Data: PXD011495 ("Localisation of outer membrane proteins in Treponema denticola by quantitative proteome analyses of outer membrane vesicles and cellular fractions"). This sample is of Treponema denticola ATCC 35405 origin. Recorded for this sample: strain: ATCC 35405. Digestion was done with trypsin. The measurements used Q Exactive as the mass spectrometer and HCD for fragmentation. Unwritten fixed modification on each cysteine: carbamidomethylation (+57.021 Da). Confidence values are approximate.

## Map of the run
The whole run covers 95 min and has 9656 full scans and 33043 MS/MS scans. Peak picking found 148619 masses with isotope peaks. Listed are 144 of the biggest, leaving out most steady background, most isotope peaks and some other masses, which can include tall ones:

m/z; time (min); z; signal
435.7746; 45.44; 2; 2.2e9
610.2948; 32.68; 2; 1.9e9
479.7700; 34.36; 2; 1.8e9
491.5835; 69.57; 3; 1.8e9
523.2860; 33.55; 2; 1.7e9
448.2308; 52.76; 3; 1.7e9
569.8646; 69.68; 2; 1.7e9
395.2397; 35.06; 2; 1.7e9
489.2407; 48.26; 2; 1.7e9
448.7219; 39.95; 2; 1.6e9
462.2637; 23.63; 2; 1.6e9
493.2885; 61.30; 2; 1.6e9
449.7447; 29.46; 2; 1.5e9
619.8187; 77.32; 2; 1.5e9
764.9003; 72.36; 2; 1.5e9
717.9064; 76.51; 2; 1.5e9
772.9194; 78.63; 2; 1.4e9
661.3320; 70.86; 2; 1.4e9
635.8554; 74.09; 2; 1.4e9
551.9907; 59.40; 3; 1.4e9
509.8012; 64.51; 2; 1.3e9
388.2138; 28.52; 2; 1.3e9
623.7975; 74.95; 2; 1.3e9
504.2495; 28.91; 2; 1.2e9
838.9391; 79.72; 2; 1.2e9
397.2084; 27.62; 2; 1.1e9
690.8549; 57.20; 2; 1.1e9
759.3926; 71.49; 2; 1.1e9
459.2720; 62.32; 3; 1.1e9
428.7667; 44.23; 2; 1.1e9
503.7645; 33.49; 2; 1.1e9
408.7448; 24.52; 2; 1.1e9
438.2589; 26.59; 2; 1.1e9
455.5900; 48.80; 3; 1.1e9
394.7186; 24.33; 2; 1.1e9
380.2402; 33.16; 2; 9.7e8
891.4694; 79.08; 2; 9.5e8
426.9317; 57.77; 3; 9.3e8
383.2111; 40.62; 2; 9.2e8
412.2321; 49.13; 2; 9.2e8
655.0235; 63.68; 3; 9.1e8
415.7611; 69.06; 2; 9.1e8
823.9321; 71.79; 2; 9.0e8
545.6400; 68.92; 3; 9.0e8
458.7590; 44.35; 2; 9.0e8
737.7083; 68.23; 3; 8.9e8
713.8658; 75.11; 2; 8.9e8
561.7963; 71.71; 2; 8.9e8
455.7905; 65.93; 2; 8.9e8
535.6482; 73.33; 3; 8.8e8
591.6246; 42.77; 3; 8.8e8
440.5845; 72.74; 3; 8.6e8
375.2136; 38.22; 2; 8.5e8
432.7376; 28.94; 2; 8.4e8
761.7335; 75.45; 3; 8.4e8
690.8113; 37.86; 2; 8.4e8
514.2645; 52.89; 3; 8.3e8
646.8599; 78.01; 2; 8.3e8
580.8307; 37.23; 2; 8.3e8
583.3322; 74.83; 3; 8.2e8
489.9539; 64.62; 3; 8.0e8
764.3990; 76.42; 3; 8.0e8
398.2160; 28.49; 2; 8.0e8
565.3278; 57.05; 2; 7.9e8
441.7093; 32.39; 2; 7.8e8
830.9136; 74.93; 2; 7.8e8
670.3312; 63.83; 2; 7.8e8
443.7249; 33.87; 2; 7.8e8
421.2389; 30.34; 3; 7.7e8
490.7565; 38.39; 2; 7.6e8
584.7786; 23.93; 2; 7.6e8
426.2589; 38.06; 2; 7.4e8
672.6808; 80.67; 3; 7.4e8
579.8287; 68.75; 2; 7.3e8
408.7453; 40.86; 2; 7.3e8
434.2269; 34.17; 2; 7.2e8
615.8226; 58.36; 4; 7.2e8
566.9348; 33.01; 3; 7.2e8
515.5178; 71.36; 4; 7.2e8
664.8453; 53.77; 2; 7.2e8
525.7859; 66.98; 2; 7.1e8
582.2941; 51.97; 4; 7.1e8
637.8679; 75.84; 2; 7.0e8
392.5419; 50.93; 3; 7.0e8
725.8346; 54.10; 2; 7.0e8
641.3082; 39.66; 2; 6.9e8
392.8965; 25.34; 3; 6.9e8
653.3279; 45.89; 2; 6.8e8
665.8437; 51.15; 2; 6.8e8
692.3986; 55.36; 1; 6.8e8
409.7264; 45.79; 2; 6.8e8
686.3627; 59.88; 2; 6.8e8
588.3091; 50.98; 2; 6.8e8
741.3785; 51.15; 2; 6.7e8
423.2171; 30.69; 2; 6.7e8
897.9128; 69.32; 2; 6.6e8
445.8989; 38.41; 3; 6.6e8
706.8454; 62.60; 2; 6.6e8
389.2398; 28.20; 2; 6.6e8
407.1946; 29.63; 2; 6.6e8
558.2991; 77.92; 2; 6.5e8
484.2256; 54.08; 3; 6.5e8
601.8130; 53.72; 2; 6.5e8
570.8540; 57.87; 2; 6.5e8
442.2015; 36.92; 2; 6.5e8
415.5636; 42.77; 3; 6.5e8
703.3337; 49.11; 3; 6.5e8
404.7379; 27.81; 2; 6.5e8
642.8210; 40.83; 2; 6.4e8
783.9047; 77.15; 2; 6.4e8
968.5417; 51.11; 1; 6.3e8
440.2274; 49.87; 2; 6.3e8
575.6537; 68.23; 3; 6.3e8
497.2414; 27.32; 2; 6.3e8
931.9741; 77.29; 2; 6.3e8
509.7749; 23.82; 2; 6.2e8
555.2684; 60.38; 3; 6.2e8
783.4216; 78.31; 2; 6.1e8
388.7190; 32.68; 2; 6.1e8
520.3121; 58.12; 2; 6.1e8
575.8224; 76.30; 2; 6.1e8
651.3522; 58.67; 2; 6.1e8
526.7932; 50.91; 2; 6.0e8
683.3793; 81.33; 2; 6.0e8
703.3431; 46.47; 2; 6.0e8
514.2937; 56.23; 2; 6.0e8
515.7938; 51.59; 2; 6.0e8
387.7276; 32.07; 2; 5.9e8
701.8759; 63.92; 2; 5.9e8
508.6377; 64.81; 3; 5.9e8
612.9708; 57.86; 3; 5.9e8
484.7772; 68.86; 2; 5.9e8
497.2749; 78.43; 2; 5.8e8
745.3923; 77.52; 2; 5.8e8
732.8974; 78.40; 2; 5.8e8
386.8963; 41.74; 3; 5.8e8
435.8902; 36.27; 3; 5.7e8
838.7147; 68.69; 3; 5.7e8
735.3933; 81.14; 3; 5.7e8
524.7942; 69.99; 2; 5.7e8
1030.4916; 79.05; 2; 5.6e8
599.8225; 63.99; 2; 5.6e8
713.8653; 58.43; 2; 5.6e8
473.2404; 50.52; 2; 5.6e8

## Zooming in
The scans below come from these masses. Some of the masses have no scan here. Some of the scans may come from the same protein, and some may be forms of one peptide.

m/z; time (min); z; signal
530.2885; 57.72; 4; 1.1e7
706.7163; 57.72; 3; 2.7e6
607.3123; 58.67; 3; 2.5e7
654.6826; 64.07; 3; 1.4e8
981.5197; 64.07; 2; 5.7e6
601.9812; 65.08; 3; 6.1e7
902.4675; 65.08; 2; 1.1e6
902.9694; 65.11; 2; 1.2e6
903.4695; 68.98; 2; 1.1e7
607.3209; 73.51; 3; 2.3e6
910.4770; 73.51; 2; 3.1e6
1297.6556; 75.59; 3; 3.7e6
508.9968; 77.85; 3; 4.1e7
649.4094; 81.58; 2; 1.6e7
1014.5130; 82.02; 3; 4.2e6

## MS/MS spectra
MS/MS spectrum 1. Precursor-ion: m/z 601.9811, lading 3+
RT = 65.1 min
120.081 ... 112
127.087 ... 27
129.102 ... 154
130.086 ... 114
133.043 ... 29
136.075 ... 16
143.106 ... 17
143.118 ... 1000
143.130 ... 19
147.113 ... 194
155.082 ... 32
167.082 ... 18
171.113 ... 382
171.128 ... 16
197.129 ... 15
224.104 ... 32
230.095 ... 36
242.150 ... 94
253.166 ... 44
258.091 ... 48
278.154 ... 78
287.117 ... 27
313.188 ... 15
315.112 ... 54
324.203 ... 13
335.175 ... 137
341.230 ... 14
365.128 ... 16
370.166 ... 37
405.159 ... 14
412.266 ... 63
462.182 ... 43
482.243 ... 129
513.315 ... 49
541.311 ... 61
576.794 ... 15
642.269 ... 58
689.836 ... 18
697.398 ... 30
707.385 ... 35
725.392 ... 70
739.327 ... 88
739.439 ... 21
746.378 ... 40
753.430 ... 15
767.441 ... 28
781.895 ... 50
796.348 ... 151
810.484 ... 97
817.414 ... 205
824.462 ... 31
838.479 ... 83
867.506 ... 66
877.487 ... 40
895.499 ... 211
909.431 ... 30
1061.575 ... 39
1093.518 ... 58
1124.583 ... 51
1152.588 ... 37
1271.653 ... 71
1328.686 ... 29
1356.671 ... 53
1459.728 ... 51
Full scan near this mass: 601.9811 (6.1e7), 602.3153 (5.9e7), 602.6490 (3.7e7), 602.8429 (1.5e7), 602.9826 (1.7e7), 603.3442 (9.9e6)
Peak labels: 120.081: Imm-F; 127.087: int(GP-CO); 129.102: y1-H2O; 130.086: y1-NH3; 133.043: Imm-C(cam); 143.118: a2; 147.113: y1; 155.082: int(GP); 171.113: b2; 230.095: int(PC-CO); 242.150: b3; 258.091: int(PC); 278.154: y2; 313.188: b4; 315.112: int(GPC); 335.175: y3; 341.230: int(ALR); 365.128: int(CFG); 370.166: y6^2+; 405.159: int(PCF); 412.266: int(AALR); 462.182: int(GPCF); 482.243: y4; 642.269: y5; 689.836: y12^2+; 739.327: y6; 746.378: y13^2+; 781.895: y14^2+; 796.348: y7; 817.414: y15^2+; 867.506: a9; 877.487: b9-H2O; 895.499: b9; 909.431: y8; 1093.518: y10
Sequence: AVAALREPSLGPCFGMK
Reliability: high
Competing matches: none
Protein: Formate--tetrahydrofolate ligase (fhs, Q73RR6)

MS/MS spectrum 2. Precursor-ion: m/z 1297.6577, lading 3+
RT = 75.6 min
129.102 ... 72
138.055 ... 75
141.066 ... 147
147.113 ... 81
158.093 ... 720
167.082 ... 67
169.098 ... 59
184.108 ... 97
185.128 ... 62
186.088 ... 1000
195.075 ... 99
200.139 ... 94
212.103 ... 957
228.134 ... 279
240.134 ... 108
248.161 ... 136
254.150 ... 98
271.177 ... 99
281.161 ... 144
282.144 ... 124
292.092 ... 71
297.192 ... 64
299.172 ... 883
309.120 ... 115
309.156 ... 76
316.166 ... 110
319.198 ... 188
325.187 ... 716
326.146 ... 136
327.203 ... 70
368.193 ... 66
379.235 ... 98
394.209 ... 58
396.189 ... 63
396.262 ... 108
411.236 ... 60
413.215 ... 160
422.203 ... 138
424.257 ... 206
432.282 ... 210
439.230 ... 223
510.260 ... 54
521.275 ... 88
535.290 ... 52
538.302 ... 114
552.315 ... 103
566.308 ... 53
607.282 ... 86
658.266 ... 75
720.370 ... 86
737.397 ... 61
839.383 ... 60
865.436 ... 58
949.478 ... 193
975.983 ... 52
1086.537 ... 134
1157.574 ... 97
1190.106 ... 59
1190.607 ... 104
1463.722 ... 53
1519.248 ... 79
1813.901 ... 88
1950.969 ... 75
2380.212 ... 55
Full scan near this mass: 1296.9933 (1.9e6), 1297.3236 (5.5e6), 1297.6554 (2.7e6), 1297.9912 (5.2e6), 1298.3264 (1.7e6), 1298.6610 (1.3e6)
Peak labels: 129.102: y1-H2O; 147.113: y1; 158.093: a2; 169.098: int(PA); 184.108: int(NP-CO); 185.128: int(AI); 186.088: b2; 200.139: int(IN-CO); 212.103: int(NP); 228.134: int(IN); 248.161: y2; 271.177: a3; 281.161: b3-H2O; 282.144: b3-NH3; 299.172: b3; 316.166: int(PAF); 319.198: y3; 325.187: int(INP); 326.146: int(NPN); 327.203: int(NLV); 396.189: b4-NH3; 413.215: b4; 424.257: int(PNLV); 432.282: y4; 439.230: int(INPN); 552.315: int(PNLVQ); 566.308: int(PAFIH); 607.282: b6-NH3; 720.370: b7-NH3; 737.397: b7; 949.478: y9; 975.983: y19^2+; 1086.537: y10; 1157.574: y11; 1190.106: y23^2+; 1190.607: y23^2+ isotope; 1813.901: y18; 1950.969: y19
Sequence: NAINPNLVQTTENTPAFIHGGPFANIAHGCNSVIATK at M+2
Reliability: medium
Competing matches: NAINPNLVQTTEN[+0.9840]TPAFIHGGPFANIAHGCNSVIATK at M+1, very low
Deamidation and a 13C precursor both add about 1 Da.
Protein: Formate--tetrahydrofolate ligase (fhs, Q73RR6)

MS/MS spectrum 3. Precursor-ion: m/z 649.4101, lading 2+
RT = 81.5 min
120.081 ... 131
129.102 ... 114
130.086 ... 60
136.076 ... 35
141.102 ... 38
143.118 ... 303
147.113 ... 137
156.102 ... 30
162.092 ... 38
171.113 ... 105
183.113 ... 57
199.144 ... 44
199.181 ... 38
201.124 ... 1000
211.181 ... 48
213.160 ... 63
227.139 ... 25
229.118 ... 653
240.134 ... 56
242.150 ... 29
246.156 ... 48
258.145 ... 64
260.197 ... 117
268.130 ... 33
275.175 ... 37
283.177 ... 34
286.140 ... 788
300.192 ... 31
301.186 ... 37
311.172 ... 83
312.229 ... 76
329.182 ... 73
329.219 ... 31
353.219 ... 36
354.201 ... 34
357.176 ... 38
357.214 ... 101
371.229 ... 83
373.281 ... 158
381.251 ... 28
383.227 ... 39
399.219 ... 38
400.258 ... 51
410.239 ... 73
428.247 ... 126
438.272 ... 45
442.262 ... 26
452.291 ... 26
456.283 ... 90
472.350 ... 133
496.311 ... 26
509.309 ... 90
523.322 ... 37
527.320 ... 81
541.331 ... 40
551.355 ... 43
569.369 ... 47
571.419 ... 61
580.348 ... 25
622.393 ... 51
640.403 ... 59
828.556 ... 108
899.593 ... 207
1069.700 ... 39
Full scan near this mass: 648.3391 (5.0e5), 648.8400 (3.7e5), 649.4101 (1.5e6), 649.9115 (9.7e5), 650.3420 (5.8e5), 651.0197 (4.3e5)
Peak labels: 129.102: y1-H2O; 130.086: y1-NH3; 143.118: int(LG-CO); 147.113: y1; 171.113: int(LG); 199.144: int(VV); 201.124: a2; 213.160: int(IV); 229.118: b2; 242.150: int(GIA); 258.145: a3; 260.197: y2; 268.130: b3-H2O; 286.140: b3; 300.192: int(SIV); 312.229: int(IVV); 329.182: int(IAGS); 357.214: int(GSIV); 373.281: y3; 472.350: y4; 571.419: y5; 640.403: precursor-H2O^2+; 828.556: y8; 899.593: y9; 1069.700: y11
Sequence: DLGIAGSIVVLLK
Reliability: high
Competing matches: none
Protein: Formate--tetrahydrofolate ligase (fhs, Q73RR6)

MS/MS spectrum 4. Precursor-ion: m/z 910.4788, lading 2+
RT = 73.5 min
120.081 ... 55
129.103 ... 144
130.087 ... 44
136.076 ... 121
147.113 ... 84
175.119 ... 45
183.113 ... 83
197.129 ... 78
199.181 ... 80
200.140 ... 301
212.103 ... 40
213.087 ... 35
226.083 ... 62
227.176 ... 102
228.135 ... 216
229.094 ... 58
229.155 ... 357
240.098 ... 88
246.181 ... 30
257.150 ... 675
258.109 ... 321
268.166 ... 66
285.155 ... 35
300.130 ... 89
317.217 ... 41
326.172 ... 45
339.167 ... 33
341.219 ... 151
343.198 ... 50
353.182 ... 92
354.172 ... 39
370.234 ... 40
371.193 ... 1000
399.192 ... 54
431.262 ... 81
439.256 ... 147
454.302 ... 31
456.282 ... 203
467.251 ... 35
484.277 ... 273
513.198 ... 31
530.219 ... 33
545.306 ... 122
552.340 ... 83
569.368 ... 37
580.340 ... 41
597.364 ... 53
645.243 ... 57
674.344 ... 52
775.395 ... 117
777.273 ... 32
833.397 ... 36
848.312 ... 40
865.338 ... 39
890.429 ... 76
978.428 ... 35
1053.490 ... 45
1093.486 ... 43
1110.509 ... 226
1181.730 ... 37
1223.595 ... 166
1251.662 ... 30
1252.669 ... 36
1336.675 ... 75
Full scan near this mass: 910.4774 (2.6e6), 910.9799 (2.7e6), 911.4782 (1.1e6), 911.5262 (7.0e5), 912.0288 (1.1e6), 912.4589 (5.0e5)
Peak labels: 129.103: y1-H2O; 130.087: y1-NH3; 136.076: Imm-Y; 147.113: y1; 199.181: int(II-CO); 200.140: int(NI-CO); 227.176: int(II); 228.135: int(NI); 229.094: int(NN); 229.155: a2; 240.098: int(E[+14.0157]N-H2O); 246.181: y2; 257.150: b2; 258.109: int(E[+14.0157]N); 285.155: int(NAV); 300.130: int(NNA); 317.217: y3; 341.219: int(NII); 343.198: a3; 353.182: b3-H2O; 354.172: b3-NH3; 371.193: b3; 431.262: y4; 454.302: int(NIIL); 456.282: a4; 467.251: b4-NH3; 484.277: b4; 545.306: y5; 569.368: a5; 580.340: b5-NH3; 597.364: b5; 674.344: y6; 775.395: y7; 890.429: y8; 1053.490: y9; 1093.486: y10-NH3; 1110.509: y10; 1223.595: y11; 1336.675: y12
Sequence: IE[+14.0157]NIILGYDTENNAVK
Reliability: fairly high
Competing matches: none
Protein: Formate--tetrahydrofolate ligase (fhs, Q73RR6)

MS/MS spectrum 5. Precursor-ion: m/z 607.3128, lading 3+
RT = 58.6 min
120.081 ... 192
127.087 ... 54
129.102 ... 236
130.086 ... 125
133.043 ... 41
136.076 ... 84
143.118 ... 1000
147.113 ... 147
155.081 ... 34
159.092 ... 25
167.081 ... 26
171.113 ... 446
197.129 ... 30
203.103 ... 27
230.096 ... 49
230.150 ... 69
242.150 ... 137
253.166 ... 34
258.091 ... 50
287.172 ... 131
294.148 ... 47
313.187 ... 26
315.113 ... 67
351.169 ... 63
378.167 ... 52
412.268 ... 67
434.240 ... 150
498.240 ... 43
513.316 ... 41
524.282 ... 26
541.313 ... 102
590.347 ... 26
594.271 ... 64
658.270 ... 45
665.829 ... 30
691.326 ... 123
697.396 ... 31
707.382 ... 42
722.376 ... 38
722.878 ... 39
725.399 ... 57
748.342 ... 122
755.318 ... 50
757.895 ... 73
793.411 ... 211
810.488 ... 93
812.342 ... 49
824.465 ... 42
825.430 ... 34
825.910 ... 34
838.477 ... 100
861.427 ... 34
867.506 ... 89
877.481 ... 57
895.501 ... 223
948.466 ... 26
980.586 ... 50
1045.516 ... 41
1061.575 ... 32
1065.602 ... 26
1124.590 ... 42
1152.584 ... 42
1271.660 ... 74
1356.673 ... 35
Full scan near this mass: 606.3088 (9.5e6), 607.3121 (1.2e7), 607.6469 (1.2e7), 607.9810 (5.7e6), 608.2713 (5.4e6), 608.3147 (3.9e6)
Compared with scan 1, the neutral mass is about 16.00 Da heavier. The peaks in common include scan 1's b2, b3, b4, b9 and y1. Moved by the same mass: scan 1's y2 to 294.148, y3 to 351.169, y4 to 498.240, y5 to 658.270, y6 to 755.318.
Peak labels: 120.081: Imm-F; 127.087: int(GP-CO); 129.102: y1-H2O; 130.086: y1-NH3; 133.043: Imm-C(cam); 143.118: a2; 147.113: y1; 155.081: int(GP); 171.113: b2; 230.096: int(PC-CO); 230.150: y2-CH4SO; 242.150: b3; 258.091: int(PC); 287.172: y3-CH4SO; 294.148: y2; 313.187: b4; 315.113: int(GPC); 351.169: y3; 378.167: y6^2+; 412.268: int(AALR); 434.240: y4-CH4SO; 498.240: y4; 594.271: y5-CH4SO; 658.270: y5; 691.326: y6-CH4SO; 748.342: y7-CH4SO; 755.318: y6; 812.342: y7; 861.427: y8-CH4SO; 867.506: a9; 877.481: b9-H2O; 895.501: b9; 948.466: y9-CH4SO; 1045.516: y10-CH4SO; 1065.602: b11
Sequence: AVAALREPSLGPCFGM[+15.9949]K
Reliability: high
Competing matches: none
Protein: Formate--tetrahydrofolate ligase (fhs, Q73RR6)

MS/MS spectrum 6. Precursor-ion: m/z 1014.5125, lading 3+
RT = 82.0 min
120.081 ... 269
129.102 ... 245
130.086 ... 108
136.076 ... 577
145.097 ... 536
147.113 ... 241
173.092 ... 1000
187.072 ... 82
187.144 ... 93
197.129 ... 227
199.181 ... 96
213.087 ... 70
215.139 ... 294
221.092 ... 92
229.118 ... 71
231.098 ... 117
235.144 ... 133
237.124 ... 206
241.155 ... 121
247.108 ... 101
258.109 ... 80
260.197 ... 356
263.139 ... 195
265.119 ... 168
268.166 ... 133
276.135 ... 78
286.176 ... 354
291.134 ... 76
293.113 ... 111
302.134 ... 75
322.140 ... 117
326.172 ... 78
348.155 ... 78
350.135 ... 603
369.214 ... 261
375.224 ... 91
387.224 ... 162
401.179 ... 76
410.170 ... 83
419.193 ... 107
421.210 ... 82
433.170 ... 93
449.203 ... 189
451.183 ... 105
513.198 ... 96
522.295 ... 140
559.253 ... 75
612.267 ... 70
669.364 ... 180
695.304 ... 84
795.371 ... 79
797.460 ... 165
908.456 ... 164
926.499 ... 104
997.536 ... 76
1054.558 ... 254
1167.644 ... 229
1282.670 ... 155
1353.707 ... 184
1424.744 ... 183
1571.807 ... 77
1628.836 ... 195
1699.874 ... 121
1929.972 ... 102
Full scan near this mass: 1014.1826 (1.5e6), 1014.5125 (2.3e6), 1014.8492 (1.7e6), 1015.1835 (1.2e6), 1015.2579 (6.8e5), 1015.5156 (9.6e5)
Peak labels: 120.081: Imm-F; 129.102: y1-H2O; 130.086: y1-NH3; 136.076: Imm-Y; 145.097: a2; 147.113: y1; 173.092: b2; 187.072: int(GE); 187.144: int(LT-CO); 197.129: int(LT-H2O); 213.087: int(TE-H2O); 215.139: int(LT); 221.092: int(YG); 229.118: int(DL); 231.098: int(TE); 235.144: int(YV-CO); 237.124: int(TY-CO); 247.108: int(TY-H2O); 258.109: int(EAG); 260.197: y2; 263.139: int(YV); 265.119: int(TY); 268.166: b3-H2O; 276.135: int(AGF); 286.176: b3; 293.113: int(EY); 302.134: int(TEA); 322.140: int(TYG); 350.135: int(YGE); 369.214: b4-H2O; 375.224: y3; 387.224: b4; 410.170: int(FFD); 449.203: int(GEYV); 451.183: int(TYGE); 513.198: int(YGEY); 522.295: y4; 669.364: y5; 797.460: y6; 926.499: y7; 997.536: y8; 1054.558: y9; 1167.644: y10; 1282.670: y11; 1353.707: y12; 1424.744: y13; 1571.807: y14; 1628.836: y15; 1699.874: y16; 1929.972: y18
Sequence: TALTYGEYVITEAGFAADLGAEKFFDIK at M+1
Reliability: high
Competing matches: none
Protein: Formate--tetrahydrofolate ligase (fhs, Q73RR6)

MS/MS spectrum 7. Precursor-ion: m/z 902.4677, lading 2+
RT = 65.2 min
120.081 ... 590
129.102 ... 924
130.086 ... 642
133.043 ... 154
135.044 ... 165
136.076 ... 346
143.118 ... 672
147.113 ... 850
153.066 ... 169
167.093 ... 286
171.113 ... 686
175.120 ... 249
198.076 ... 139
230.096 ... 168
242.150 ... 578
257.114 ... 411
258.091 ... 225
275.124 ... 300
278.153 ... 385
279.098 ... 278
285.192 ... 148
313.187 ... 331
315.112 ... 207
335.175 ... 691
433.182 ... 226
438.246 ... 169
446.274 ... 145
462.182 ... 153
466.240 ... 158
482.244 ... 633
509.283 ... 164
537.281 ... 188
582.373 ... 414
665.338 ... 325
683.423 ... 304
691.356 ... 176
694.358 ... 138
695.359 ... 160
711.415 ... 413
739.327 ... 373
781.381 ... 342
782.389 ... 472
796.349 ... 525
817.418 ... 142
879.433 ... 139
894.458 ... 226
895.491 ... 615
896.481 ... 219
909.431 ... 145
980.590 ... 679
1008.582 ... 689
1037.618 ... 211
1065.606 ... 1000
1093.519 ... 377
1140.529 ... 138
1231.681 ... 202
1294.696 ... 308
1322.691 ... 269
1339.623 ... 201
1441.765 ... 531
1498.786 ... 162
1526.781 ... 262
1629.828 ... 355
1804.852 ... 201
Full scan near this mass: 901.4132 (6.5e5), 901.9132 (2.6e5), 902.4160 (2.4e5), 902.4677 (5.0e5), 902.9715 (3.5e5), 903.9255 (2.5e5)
Same neutral mass as scan 1, at another charge and at about the same time. The peaks in common include that scan's y2, y3, y4, y6, y7, y8, y10 and y15^2+.
Peak labels: 120.081: Imm-F; 129.102: y1-H2O; 130.086: y1-NH3; 133.043: Imm-C(cam); 143.118: a2; 147.113: y1; 171.113: b2; 230.096: int(PC-CO); 242.150: b3; 258.091: int(PC); 278.153: y2; 285.192: a4; 313.187: b4; 315.112: int(GPC); 335.175: y3; 462.182: int(GPCF); 482.244: y4; 582.373: b6; 683.423: a7; 711.415: b7; 739.327: y6; 796.349: y7; 817.418: y15^2+; 909.431: y8; 980.590: a10; 1008.582: b10; 1037.618: a11; 1065.606: b11; 1093.519: y10; 1294.696: a13; 1322.691: b13; 1498.786: a15; 1526.781: b15
Sequence: AVAALREPSLGPCFGMK
Reliability: high
Competing matches: none
Protein: Formate--tetrahydrofolate ligase (fhs, Q73RR6)

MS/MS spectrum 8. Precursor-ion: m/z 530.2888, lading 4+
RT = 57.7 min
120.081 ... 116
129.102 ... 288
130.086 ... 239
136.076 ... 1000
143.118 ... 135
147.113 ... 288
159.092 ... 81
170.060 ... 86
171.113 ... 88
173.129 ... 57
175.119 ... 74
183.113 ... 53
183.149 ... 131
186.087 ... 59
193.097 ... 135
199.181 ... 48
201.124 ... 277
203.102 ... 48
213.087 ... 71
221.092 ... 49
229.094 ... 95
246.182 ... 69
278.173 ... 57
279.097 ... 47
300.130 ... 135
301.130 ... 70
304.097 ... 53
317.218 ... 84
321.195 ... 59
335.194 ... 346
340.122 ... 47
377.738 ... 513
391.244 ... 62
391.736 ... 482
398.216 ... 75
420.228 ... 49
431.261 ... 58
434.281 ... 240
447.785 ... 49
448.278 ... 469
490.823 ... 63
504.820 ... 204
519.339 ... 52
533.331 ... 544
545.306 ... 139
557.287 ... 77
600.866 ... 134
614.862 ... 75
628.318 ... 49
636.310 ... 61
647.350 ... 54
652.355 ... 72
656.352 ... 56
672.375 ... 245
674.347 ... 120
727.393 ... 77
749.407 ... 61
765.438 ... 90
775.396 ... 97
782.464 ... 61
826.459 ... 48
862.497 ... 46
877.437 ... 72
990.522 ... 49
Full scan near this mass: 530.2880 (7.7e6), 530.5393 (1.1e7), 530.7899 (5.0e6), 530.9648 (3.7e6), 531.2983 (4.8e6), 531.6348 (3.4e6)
Against scan 4, this peptide measures about 298.18 Da heavier. Recurring here: that scan's y1, y2, y3, y4, y5, y6 and y7. Shifted by that mass: scan 4's b4 to 782.464 (b6 here).
Peak labels: 129.102: y1-H2O; 130.086: y1-NH3; 136.076: Imm-Y; 143.118: int(LG-CO); 147.113: y1; 171.113: int(LG); 186.087: int(NA); 193.097: int(GY-CO); 221.092: int(GY); 229.094: int(NN); 246.182: y2; 278.173: b4^2+; 279.097: int(YD); 300.130: int(NNA); 317.218: y3; 335.194: b5^2+; 391.736: b6^2+; 431.261: y4; 448.278: b7^2+; 504.820: b8^2+; 533.331: b9^2+; 545.306: y5; 614.862: b10^2+; 652.355: b5-NH3; 672.375: b11^2+; 674.347: y6; 765.438: b6-NH3; 775.396: y7; 782.464: b6
Sequence: RRIENIILGYDTENNAVK
Reliability: high
Competing matches: none
Protein: Formate--tetrahydrofolate ligase (fhs, Q73RR6)

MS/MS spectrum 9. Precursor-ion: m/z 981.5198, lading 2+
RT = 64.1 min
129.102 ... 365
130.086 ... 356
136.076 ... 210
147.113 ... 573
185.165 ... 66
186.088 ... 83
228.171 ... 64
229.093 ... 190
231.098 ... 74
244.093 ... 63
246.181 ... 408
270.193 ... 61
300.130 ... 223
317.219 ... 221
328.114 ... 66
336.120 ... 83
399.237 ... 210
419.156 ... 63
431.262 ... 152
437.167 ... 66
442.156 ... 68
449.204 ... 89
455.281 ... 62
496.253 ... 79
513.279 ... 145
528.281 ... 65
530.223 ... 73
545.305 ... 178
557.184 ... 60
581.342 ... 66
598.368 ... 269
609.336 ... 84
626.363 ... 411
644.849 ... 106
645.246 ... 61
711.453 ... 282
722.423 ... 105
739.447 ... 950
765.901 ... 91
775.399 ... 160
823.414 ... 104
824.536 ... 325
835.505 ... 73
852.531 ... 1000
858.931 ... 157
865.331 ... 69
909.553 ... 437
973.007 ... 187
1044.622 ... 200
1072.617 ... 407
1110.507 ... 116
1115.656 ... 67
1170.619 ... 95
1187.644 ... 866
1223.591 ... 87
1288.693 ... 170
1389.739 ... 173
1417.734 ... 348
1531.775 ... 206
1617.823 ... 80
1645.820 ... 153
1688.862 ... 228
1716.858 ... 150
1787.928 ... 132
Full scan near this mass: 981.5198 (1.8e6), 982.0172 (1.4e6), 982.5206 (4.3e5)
Relative to scan 8, this peptide measures about 156.10 Da lighter. Shared peaks include scan 8's y1, y2, y3, y4, y5 and y7. Shifted by that mass, divided by the ion's charge: that scan's b6 to 626.363 (b5 here), b9^2+ to 455.281 (b8^2+ here).
Peak labels: 129.102: y1-H2O; 130.086: y1-NH3; 136.076: Imm-Y; 147.113: y1; 186.088: int(NA); 228.171: y2-H2O; 229.093: int(NN); 231.098: int(TE); 244.093: int(EN); 246.181: y2; 270.193: b2; 300.130: int(NNA); 317.219: y3; 336.120: int(GYD); 399.237: b3; 431.262: y4; 437.167: int(GYDT); 449.204: int(LGYD); 455.281: b8^2+; 496.253: b4-NH3; 513.279: b4; 528.281: y5-NH3; 545.305: y5; 598.368: a5; 609.336: b5-NH3; 626.363: b5; 644.849: b11^2+; 711.453: a6; 722.423: b6-NH3; 739.447: b6; 775.399: y7; 823.414: b14^2+; 824.536: a7; 835.505: b7-NH3; 852.531: b7; 858.931: b15^2+; 909.553: b8; 973.007: precursor-NH3^2+; 1044.622: a9; 1072.617: b9; 1110.507: y10; 1170.619: b10-NH3; 1187.644: b10; 1223.591: y11; 1288.693: b11; 1389.739: a12; 1417.734: b12; 1531.775: b13; 1617.823: a14; 1645.820: b14; 1688.862: a15; 1716.858: b15; 1787.928: y16-H2O
Sequence: RIENIILGYDTENNAVK
Reliability: high
Competing matches: none
Protein: Formate--tetrahydrofolate ligase (fhs, Q73RR6)

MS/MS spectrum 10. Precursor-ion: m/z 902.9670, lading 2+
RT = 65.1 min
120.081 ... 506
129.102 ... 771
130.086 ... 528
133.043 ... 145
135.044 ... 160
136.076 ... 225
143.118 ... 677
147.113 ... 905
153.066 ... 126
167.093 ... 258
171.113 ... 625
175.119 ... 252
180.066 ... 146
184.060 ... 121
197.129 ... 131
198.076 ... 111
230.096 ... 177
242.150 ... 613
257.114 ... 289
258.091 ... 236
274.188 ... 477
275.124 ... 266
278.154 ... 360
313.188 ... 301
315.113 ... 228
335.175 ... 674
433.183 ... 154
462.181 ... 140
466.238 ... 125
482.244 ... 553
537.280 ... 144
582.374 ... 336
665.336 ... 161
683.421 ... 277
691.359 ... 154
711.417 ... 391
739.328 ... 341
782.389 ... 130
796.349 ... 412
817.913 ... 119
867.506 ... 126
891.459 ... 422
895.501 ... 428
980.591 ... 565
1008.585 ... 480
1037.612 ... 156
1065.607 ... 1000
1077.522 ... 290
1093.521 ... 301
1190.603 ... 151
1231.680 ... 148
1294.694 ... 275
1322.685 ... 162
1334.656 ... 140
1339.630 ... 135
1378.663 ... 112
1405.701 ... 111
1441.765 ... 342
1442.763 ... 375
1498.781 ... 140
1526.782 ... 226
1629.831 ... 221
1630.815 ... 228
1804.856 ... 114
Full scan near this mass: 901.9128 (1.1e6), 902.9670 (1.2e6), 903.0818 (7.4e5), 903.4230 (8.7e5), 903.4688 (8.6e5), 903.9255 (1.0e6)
Peak labels: 120.081: Imm-F; 129.102: y1-H2O; 130.086: y1-NH3; 133.043: Imm-C(cam); 143.118: a2; 147.113: y1; 171.113: b2; 230.096: int(PC-CO); 242.150: b3; 258.091: int(PC); 278.154: y2; 313.188: b4; 315.113: int(GPC); 335.175: y3; 462.181: int(GPCF); 482.244: y4; 582.374: b6; 683.421: a7; 711.417: b7; 739.328: y6; 796.349: y7; 867.506: a9; 895.501: b9; 980.591: a10; 1008.585: b10; 1037.612: a11; 1065.607: b11; 1093.521: y10; 1294.694: a13; 1322.685: b13; 1378.663: y12; 1498.781: a15; 1526.782: b15
Sequence: AVAALREPSLGPCFGMK at M+1
Reliability: high
Competing matches: none
Protein: Formate--tetrahydrofolate ligase (fhs, Q73RR6)

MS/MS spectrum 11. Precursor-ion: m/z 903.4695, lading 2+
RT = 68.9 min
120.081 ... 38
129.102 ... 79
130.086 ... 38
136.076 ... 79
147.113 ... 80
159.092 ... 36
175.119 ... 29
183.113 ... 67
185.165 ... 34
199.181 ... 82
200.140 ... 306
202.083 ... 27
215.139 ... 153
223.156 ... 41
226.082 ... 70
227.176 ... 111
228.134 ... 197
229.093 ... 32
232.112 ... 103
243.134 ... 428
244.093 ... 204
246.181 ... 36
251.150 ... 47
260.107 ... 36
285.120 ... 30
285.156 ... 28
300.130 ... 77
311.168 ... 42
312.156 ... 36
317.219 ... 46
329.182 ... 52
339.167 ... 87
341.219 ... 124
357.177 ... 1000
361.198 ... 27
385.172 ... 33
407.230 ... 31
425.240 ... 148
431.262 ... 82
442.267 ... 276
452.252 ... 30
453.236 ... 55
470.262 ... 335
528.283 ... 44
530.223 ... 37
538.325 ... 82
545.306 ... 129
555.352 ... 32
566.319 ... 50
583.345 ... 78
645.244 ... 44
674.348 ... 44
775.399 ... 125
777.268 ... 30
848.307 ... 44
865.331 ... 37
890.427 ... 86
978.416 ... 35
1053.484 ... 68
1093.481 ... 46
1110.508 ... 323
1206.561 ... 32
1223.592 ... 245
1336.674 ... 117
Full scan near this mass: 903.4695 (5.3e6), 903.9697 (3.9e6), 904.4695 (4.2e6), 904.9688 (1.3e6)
Relative to scan 4, this peptide measures about 14.02 Da lighter. Recurring here: scan 4's y5, y6, y7, y8, y9, y10, y11 and y12. Shifted by that mass: scan 4's b2 to 243.134, b3 to 357.177, b4 to 470.262, b5 to 583.345.
Peak labels: 129.102: y1-H2O; 130.086: y1-NH3; 136.076: Imm-Y; 147.113: y1; 199.181: int(II-CO); 200.140: int(NI-CO); 215.139: a2; 226.082: int(EN-H2O); 227.176: int(II); 228.134: int(NI); 229.093: int(NN); 243.134: b2; 244.093: int(EN); 246.181: y2; 285.156: int(NAV); 300.130: int(NNA); 317.219: y3; 329.182: a3; 339.167: b3-H2O; 341.219: int(NII); 357.177: b3; 431.262: y4; 442.267: a4; 452.252: b4-H2O; 453.236: b4-NH3; 470.262: b4; 528.283: y5-NH3; 545.306: y5; 555.352: a5; 566.319: b5-NH3; 583.345: b5; 674.348: y6; 775.399: y7; 890.427: y8; 1053.484: y9; 1093.481: y10-NH3; 1110.508: y10; 1206.561: y11-NH3; 1223.592: y11; 1336.674: y12
Sequence: IENIILGYDTENNAVK
Reliability: high
Competing matches: none
Protein: Formate--tetrahydrofolate ligase (fhs, Q73RR6)

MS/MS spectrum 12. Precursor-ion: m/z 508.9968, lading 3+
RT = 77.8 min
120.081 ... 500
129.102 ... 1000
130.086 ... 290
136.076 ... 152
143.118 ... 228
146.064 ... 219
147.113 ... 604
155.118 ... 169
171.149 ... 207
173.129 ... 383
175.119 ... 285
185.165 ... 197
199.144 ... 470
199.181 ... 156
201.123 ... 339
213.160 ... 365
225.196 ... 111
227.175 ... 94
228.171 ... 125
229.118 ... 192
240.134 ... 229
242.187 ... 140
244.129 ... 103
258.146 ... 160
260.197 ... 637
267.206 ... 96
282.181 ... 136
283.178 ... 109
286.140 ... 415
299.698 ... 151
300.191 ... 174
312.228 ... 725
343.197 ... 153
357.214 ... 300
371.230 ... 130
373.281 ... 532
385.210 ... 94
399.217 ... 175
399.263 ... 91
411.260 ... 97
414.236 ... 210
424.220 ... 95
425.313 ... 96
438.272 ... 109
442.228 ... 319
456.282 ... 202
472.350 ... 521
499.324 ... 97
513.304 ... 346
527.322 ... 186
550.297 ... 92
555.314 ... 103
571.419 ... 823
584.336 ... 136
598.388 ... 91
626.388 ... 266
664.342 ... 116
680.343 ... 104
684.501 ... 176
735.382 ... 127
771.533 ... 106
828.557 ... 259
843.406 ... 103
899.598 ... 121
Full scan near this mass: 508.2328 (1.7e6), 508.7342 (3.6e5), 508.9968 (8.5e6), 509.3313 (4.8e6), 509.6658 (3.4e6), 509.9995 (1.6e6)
Against scan 3, the neutral mass is about 227.16 Da heavier. Recurring here: that scan's y1, y2, y3, y4, y5, y8 and y9. Shifted by that mass: that scan's b2 to 456.282 (b4 here), b3 to 513.304 (b5 here).
Peak labels: 129.102: y1-H2O; 130.086: y1-NH3; 147.113: y1; 228.171: b2; 240.134: int(GSI-H2O); 242.187: y2-H2O; 258.146: int(GSI); 260.197: y2; 282.181: int(SIV-H2O); 286.140: int(DLG); 300.191: int(SIV); 312.228: int(IVV); 343.197: b3; 357.214: int(KDL); 373.281: y3; 399.263: int(SIVV); 414.236: int(KDLG); 425.313: int(IVVL); 438.272: b4-H2O; 456.282: b4; 472.350: y4; 513.304: b5; 527.322: b11^2+; 571.419: y5; 626.388: b6; 684.501: y6; 771.533: y7; 828.557: y8; 899.598: y9
Sequence: VKDLGIAGSIVVLLK
Reliability: high
Competing matches: none
Protein: Formate--tetrahydrofolate ligase (fhs, Q73RR6)

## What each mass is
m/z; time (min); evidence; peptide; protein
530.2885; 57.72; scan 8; RRIENIILGYDTENNAVK; fhs
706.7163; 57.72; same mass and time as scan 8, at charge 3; RRIENIILGYDTENNAVK; fhs
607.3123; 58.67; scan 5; AVAALREPSLGPCFGM[+15.9949]K; fhs
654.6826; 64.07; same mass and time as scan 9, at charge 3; RIENIILGYDTENNAVK; fhs
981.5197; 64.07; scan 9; RIENIILGYDTENNAVK; fhs
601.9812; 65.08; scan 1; AVAALREPSLGPCFGMK; fhs
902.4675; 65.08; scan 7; AVAALREPSLGPCFGMK; fhs
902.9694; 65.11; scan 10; AVAALREPSLGPCFGMK at M+1; fhs
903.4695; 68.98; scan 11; IENIILGYDTENNAVK; fhs
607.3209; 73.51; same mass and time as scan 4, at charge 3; IE[+14.0157]NIILGYDTENNAVK; fhs
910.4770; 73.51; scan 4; IE[+14.0157]NIILGYDTENNAVK; fhs
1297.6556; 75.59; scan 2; NAINPNLVQTTENTPAFIHGGPFANIAHGCNSVIATK at M+2 (uncertain); fhs
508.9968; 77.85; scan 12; VKDLGIAGSIVVLLK; fhs
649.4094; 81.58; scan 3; DLGIAGSIVVLLK; fhs
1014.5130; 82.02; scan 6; TALTYGEYVITEAGFAADLGAEKFFDIK at M+1; fhs

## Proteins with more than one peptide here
- Scans 1, 2, 3, 4, 5, 6, 7, 8, 9, 10, 11 and 12: 8 peptides of Formate--tetrahydrofolate ligase (fhs, Q73RR6). These scans cover residues 88-104 and 215-312 of its 554 residues.